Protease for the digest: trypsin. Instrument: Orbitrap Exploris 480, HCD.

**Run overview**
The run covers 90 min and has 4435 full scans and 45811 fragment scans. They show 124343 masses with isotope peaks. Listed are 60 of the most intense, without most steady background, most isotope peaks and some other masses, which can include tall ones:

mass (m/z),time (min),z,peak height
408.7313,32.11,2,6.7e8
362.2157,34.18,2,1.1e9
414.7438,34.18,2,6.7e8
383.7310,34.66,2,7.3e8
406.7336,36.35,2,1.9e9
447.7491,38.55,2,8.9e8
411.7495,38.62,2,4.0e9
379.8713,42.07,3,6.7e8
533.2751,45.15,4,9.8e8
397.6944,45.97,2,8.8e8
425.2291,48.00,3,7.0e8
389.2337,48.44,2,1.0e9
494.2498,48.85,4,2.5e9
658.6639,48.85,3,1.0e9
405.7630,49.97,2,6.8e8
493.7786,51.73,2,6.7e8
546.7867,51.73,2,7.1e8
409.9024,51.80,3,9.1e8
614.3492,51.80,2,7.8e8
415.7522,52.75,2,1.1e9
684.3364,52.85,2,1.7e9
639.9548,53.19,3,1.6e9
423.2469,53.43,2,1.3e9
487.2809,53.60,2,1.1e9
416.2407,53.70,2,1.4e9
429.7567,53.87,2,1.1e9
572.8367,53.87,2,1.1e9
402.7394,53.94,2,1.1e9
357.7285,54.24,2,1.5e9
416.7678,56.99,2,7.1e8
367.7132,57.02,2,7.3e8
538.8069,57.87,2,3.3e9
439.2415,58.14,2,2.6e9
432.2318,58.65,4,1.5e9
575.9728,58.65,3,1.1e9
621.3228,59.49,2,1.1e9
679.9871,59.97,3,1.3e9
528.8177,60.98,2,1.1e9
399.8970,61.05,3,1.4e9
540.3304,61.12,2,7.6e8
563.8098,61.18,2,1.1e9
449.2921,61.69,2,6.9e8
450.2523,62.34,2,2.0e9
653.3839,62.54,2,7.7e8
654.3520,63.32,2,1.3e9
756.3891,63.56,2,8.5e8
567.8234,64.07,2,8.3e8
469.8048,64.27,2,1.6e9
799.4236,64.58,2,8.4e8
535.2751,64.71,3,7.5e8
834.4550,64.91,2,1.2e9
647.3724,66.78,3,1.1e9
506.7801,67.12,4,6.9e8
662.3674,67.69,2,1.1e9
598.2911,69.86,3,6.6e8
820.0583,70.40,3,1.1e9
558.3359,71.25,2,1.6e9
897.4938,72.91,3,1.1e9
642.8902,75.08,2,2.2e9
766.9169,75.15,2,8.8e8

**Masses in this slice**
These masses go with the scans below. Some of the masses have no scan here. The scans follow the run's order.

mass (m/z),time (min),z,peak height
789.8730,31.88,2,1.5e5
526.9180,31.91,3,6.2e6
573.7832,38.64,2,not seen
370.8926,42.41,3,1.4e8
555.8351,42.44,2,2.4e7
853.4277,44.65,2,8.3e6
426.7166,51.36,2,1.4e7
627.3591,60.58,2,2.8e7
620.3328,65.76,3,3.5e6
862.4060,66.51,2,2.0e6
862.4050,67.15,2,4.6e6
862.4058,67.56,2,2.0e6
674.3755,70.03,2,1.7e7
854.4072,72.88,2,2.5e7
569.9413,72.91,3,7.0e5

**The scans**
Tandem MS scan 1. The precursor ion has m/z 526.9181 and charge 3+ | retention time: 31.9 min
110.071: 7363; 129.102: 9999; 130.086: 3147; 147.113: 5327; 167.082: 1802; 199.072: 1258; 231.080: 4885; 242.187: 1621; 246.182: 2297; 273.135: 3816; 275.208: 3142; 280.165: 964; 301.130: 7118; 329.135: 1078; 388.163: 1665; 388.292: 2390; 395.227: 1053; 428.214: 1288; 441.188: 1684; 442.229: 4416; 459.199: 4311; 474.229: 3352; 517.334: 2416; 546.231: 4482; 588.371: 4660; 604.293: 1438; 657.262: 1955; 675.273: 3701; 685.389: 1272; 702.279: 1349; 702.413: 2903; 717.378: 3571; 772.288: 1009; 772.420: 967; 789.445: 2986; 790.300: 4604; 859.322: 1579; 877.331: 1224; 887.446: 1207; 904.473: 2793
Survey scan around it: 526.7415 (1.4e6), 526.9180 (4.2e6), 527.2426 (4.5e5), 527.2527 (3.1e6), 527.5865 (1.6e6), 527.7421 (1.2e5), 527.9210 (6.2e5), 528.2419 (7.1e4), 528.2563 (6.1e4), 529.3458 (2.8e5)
Best match: HYSASEDSNAEIKK
Certainty: high, 99%
Close rivals: nothing close
Matched peaks:
  147.11 y1
  275.21 y2
  388.29 y3
  517.33 y4
  588.37 y5
  702.41 y6
  789.45 y7
  395.23 y7^2
  904.47 y8
  301.13 b2
  388.16 b3
  459.20 b4
  546.23 b5
  675.27 b6
  790.30 b7
  877.33 b8
  129.10 y1-H2O
  130.09 y1-NH3
  685.39 y6-NH3
  772.42 y7-NH3
  887.45 y8-NH3
  441.19 b4-H2O
  657.26 b6-H2O
  329.14 b6-H2O^2
  772.29 b7-H2O
  859.32 b8-H2O
  273.14 a2
  242.19 int(IK)
  428.21 int(NAEI)
  110.07 Imm-H

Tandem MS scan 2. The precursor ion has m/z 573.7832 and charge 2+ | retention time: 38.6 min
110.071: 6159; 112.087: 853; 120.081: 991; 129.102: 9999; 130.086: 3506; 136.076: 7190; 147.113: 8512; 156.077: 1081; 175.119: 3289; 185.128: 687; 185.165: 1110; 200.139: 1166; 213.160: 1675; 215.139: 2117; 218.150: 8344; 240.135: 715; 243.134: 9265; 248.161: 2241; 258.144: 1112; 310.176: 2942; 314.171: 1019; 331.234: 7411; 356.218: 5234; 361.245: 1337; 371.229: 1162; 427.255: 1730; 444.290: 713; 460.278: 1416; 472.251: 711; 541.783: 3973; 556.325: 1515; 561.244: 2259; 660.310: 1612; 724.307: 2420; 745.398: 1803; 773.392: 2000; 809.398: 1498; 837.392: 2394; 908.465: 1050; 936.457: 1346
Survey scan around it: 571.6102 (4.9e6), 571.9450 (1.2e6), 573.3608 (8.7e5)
Best match: REM(ox)QYLYK
Certainty: medium, 75%
Close rivals: nothing close
Matched peaks:
  147.11 y1
  310.18 y2
  561.24 b4
  724.31 b5
  837.39 b6
  129.10 y1-H2O
  130.09 y1-NH3
  660.31 b5-CH4SO
  773.39 b6-CH4SO
  936.46 b7-CH4SO
  809.40 a6
  541.78 precursor-CH4SO^2
  112.09 Imm-R-NH3
  136.08 Imm-Y

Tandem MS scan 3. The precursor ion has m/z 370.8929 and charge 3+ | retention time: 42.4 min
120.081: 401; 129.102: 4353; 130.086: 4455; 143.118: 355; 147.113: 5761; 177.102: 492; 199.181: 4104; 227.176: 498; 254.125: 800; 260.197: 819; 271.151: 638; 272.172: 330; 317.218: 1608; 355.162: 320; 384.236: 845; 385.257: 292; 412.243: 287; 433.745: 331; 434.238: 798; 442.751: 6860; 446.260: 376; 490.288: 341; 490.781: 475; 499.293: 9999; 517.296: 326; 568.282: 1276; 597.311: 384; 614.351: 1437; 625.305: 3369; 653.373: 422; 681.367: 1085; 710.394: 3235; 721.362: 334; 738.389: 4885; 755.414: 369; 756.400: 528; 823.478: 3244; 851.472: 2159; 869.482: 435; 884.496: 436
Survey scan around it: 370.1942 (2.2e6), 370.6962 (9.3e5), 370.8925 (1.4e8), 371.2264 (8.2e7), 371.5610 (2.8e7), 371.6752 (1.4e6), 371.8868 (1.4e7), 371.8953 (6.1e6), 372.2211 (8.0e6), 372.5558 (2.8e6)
Best match: LLNRPAEGLK
Certainty: high, 99%
Close rivals: nothing close
Matched peaks:
  147.11 y1
  260.20 y2
  317.22 y3
  446.26 y4
  517.30 y5
  614.35 y6
  884.50 y8
  442.75 y8^2
  499.29 y9^2
  227.18 b2
  851.47 b8
  129.10 y1-H2O
  130.09 y1-NH3
  433.75 y8-H2O^2
  434.24 y8-NH3^2
  490.29 y9-H2O^2
  490.78 y9-NH3^2
  199.18 a2
  823.48 a8
  271.15 int(NR)
  355.16 int(PAEG)
  384.24 int(LNR)

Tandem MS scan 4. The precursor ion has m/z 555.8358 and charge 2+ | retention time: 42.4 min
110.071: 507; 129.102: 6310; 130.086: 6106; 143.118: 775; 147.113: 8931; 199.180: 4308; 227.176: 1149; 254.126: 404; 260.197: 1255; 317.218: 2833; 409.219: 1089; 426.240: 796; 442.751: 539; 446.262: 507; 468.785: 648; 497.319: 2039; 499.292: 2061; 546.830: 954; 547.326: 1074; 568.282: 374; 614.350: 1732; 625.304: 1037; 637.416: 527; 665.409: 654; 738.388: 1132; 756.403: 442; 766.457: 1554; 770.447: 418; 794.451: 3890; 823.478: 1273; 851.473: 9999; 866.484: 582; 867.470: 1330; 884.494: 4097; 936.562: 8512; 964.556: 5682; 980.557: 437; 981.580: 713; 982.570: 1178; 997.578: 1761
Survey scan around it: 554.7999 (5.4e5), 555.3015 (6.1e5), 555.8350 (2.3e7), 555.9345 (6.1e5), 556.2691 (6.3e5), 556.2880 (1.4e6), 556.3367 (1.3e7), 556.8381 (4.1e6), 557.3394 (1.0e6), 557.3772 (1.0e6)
The same neutral mass as scan 3, in a different charge state and at about the same time. Recurring here: scan 3's y1, y2, y3, y4, y6, y8, y8^2 and y9^2.
Best match: LLNRPAEGLK
Certainty: high, 99%
Close rivals: nothing close
Matched peaks:
  147.11 y1
  260.20 y2
  317.22 y3
  446.26 y4
  614.35 y6
  770.45 y7
  884.49 y8
  442.75 y8^2
  997.58 y9
  499.29 y9^2
  227.18 b2
  497.32 b4
  665.41 b6
  794.45 b7
  851.47 b8
  426.24 b8^2
  964.56 b9
  129.10 y1-H2O
  130.09 y1-NH3
  866.48 y8-H2O
  867.47 y8-NH3
  980.56 y9-NH3
  199.18 a2
  637.42 a6
  766.46 a7
  823.48 a8
  936.56 a9
  546.83 precursor-H2O^2
  547.33 precursor-NH3^2

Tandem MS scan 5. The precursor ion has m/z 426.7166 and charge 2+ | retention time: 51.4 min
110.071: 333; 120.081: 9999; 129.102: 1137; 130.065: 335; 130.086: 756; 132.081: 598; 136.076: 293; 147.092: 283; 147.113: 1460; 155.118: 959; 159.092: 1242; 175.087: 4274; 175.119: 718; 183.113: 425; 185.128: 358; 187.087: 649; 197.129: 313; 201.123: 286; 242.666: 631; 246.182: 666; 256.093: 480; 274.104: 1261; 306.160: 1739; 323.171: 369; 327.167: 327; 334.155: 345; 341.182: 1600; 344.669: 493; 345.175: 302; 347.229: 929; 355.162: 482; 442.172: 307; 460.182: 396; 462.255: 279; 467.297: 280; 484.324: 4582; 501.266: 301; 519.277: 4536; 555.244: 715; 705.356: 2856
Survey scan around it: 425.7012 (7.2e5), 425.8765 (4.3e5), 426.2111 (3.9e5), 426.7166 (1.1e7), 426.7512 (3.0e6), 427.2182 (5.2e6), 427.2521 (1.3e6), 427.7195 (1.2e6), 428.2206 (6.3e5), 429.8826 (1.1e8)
Best match: FWGDTVK
Certainty: high, 99%
Close rivals: nothing close
Matched peaks:
  147.11 y1
  246.18 y2
  347.23 y3
  462.26 y4
  519.28 y5
  705.36 y6
  334.16 b2
  129.10 y1-H2O
  130.09 y1-NH3
  501.27 y5-H2O
  344.67 y6-NH3^2
  306.16 a2
  183.11 int(TV-H2O)
  201.12 int(TV)
  256.09 int(GDT-H2O)
  274.10 int(GDT)
  460.18 int(WGDT)
  120.08 Imm-F
  159.09 Imm-W

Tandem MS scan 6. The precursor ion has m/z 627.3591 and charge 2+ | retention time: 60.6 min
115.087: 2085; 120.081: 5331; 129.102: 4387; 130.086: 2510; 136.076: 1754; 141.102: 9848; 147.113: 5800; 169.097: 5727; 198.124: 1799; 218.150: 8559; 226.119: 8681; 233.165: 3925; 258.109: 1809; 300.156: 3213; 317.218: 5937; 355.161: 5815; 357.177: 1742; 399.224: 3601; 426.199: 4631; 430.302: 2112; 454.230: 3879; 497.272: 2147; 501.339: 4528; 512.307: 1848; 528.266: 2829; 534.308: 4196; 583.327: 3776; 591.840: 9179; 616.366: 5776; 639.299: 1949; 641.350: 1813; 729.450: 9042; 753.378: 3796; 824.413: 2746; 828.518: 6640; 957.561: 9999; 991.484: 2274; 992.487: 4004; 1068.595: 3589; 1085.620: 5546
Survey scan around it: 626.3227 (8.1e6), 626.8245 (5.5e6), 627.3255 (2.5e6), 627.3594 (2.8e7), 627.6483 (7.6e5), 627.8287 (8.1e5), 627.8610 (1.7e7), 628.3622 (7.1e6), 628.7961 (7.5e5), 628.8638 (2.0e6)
Best match: APQEVIDAIVAK
Certainty: high, 99%
Close rivals: nothing close
Matched peaks:
  147.11 y1
  218.15 y2
  317.22 y3
  430.30 y4
  501.34 y5
  616.37 y6
  729.45 y7
  828.52 y8
  957.56 y9
  1085.62 y10
  591.84 y11^2
  169.10 b2
  426.20 b4
  753.38 b7
  824.41 b8
  129.10 y1-H2O
  130.09 y1-NH3
  1068.60 y10-NH3
  534.31 y10-H2O^2
  583.33 y11-NH3^2
  141.10 a2
  198.12 int(PQ-CO)
  226.12 int(PQ)
  258.11 int(QE)
  300.16 int(IDA)
  355.16 int(PQE)
  357.18 int(QEV)
  399.22 int(VIDA)
  454.23 int(PQEV)

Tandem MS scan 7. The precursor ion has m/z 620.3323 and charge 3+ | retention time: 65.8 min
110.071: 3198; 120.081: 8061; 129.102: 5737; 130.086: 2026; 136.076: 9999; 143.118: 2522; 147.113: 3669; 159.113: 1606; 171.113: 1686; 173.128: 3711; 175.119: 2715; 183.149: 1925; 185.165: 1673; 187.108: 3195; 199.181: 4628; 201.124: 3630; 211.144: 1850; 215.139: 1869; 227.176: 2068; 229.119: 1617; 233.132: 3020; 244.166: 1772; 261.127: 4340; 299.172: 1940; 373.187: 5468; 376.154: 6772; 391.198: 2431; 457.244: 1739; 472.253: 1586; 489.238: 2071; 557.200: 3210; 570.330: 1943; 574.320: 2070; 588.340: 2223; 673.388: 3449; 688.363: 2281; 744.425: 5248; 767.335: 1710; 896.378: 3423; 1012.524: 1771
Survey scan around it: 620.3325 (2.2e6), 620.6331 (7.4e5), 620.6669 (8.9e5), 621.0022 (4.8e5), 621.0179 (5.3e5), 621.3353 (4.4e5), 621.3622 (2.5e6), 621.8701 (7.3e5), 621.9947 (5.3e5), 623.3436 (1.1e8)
Best match: PLYTLPDDSLAVQAVEK
Certainty: fairly high, 90%
Close rivals: nothing close
Matched peaks:
  147.11 y1
  574.32 y5
  673.39 y6
  744.43 y7
  211.14 b2
  588.34 b5
  129.10 y1-H2O
  130.09 y1-NH3
  457.24 b4-H2O
  570.33 b5-H2O
  183.15 a2
  299.17 int(AVQ)
  136.08 Imm-Y

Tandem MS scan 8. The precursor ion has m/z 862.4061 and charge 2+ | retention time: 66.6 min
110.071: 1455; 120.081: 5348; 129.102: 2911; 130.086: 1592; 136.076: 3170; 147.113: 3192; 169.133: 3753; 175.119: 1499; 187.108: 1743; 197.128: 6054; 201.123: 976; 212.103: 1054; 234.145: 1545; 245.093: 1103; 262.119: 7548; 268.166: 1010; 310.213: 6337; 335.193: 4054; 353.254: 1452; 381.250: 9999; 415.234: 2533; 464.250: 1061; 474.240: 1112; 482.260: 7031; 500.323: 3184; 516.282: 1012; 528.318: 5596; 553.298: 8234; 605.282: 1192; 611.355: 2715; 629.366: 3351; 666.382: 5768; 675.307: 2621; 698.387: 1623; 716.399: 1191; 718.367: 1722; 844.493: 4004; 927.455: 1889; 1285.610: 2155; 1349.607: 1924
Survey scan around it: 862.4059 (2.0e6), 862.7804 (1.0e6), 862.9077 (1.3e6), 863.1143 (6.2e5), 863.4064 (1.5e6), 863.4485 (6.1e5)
Best match: FNLPNM(ox)NEVEEMIK
Certainty: low, 45%
Close rivals: FNLPNMNEVEEM(ox)IK (very low, 15%)
Matched peaks, taking the likeliest candidate:
  147.11 y1
  1349.61 y11
  675.31 y11^2
  262.12 b2
  129.10 y1-H2O
  130.09 y1-NH3
  1285.61 y11-CH4SO
  245.09 b2-NH3
  120.08 Imm-F

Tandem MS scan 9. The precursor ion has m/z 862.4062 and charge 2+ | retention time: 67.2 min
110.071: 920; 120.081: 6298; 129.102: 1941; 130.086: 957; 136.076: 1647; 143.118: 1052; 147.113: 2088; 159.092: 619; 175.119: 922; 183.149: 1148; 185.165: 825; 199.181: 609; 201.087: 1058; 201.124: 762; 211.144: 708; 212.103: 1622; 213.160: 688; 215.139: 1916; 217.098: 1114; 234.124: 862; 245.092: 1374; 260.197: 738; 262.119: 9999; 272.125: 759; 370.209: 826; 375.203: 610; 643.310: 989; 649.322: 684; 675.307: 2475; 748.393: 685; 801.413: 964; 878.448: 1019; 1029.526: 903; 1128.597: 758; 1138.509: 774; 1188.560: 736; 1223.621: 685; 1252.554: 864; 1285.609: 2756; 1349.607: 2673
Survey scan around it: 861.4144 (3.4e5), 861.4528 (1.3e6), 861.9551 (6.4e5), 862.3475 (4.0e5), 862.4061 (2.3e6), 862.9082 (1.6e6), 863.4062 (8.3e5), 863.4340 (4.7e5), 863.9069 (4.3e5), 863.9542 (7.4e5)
Best match: FNLPNM(ox)NEVEEMIK
Certainty: high, 99%
Close rivals: nothing close
Matched peaks:
  147.11 y1
  260.20 y2
  649.32 y5
  748.39 y6
  1138.51 y9
  1252.55 y10
  1349.61 y11
  675.31 y11^2
  262.12 b2
  375.20 b3
  129.10 y1-H2O
  130.09 y1-NH3
  1188.56 y10-CH4SO
  1285.61 y11-CH4SO
  643.31 y11-CH4SO^2
  245.09 b2-NH3
  234.12 a2
  183.15 int(LP-CO)
  211.14 int(LP)
  212.10 int(PN)
  120.08 Imm-F

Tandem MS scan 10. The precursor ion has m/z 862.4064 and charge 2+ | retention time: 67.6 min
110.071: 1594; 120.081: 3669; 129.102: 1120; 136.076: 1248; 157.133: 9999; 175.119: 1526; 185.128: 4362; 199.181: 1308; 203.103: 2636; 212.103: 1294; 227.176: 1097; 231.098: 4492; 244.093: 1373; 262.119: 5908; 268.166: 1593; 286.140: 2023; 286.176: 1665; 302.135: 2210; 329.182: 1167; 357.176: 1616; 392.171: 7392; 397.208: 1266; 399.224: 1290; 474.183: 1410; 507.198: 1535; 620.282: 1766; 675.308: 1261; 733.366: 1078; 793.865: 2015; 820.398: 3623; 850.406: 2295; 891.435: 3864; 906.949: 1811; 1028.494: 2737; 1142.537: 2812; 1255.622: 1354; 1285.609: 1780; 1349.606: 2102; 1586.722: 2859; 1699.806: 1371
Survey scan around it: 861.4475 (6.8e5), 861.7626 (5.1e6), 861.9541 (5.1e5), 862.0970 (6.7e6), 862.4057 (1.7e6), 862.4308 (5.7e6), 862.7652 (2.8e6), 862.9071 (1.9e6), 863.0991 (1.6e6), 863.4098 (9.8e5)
Best match: FNLPNM(ox)NEVEEMIK
Certainty: very low, 35%
Close rivals: FNLPNMNEVEEM(ox)IK (very low, 25%)
Matched peaks, taking the likeliest candidate:
  1349.61 y11
  675.31 y11^2
  262.12 b2
  129.10 y1-H2O
  1285.61 y11-CH4SO
  120.08 Imm-F

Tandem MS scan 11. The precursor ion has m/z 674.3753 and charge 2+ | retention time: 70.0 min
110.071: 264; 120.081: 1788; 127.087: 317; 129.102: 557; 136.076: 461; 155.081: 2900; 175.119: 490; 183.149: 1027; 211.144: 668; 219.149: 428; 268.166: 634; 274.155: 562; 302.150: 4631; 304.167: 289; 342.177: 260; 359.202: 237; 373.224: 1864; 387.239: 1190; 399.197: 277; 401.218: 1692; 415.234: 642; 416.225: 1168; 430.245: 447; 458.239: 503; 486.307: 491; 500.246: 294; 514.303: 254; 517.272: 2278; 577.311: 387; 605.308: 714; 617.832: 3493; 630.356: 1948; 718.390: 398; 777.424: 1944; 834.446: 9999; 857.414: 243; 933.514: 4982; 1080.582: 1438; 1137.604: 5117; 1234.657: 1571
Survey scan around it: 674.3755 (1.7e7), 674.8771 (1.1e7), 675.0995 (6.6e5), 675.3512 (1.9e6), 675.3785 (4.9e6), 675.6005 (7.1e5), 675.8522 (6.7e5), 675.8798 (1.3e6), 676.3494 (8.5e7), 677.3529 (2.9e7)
Best match: IPGFVGFITGPSR
Certainty: high, 99%
Close rivals: nothing close
Matched peaks:
  175.12 y1
  359.20 y3
  416.23 y4
  517.27 y5
  630.36 y6
  777.42 y7
  834.45 y8
  933.51 y9
  1080.58 y10
  1137.60 y11
  1234.66 y12
  617.83 y12^2
  211.14 b2
  268.17 b3
  415.23 b4
  514.30 b5
  718.39 b7
  342.18 y3-NH3
  399.20 y4-NH3
  500.25 y5-NH3
  183.15 a2
  387.24 a4
  486.31 a5
  127.09 int(PG-CO)
  155.08 int(PG)
  302.15 int(PGF)
  304.17 int(GFV)
  401.22 int(PGFV)
  458.24 int(PGFVG)
  605.31 int(PGFVGF)
  120.08 Imm-F

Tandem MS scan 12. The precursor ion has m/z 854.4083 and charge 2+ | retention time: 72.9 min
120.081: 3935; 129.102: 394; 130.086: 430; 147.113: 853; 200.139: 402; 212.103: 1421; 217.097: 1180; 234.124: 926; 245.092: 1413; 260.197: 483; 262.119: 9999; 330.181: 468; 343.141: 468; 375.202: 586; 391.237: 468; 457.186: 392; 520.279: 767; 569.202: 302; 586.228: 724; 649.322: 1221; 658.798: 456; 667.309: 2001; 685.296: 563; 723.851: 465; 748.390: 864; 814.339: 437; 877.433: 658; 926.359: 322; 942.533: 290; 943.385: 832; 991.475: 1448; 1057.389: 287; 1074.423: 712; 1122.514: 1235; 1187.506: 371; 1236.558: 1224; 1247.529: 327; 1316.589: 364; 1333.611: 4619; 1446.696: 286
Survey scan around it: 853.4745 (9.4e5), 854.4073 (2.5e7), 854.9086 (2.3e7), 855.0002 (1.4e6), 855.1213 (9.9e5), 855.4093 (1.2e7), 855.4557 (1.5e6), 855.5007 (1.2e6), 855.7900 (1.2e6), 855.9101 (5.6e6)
Compared with scan 9, the neutral mass is about 16.00 Da lighter. Shared peaks include scan 9's b2, b3, y1, y2, y5 and y6. Shifted by that mass, divided by the ion's charge: scan 9's y9 to 1122.51, y10 to 1236.56, y11 to 1333.61, y11^2 to 667.31.
Best match: FNLPNMNEVEEMIK
Certainty: high, 99%
Close rivals: nothing close
Matched peaks:
  147.11 y1
  260.20 y2
  391.24 y3
  520.28 y4
  649.32 y5
  748.39 y6
  877.43 y7
  991.48 y8
  1122.51 y9
  1236.56 y10
  1333.61 y11
  667.31 y11^2
  1446.70 y12
  723.85 y12^2
  262.12 b2
  375.20 b3
  129.10 y1-H2O
  130.09 y1-NH3
  1316.59 y11-NH3
  658.80 y11-NH3^2
  245.09 b2-NH3
  234.12 a2
  212.10 int(PN)
  343.14 int(PNM)
  457.19 int(PNMN)
  586.23 int(PNMNE)
  685.30 int(PNMNEV)
  120.08 Imm-F

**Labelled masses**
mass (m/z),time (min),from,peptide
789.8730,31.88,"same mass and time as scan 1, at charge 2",HYSASEDSNAEIKK
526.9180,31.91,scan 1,HYSASEDSNAEIKK
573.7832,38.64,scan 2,REM(ox)QYLYK (uncertain)
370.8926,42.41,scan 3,LLNRPAEGLK
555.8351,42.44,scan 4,LLNRPAEGLK
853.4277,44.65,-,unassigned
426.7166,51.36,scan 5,FWGDTVK
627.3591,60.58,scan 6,APQEVIDAIVAK
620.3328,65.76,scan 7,PLYTLPDDSLAVQAVEK
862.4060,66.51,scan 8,FNLPNM(ox)NEVEEMIK (only a guess)
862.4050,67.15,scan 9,FNLPNM(ox)NEVEEMIK
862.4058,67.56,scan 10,FNLPNM(ox)NEVEEMIK (only a guess)
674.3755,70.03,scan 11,IPGFVGFITGPSR
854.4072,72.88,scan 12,FNLPNMNEVEEMIK
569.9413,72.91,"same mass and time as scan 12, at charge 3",FNLPNMNEVEEMIK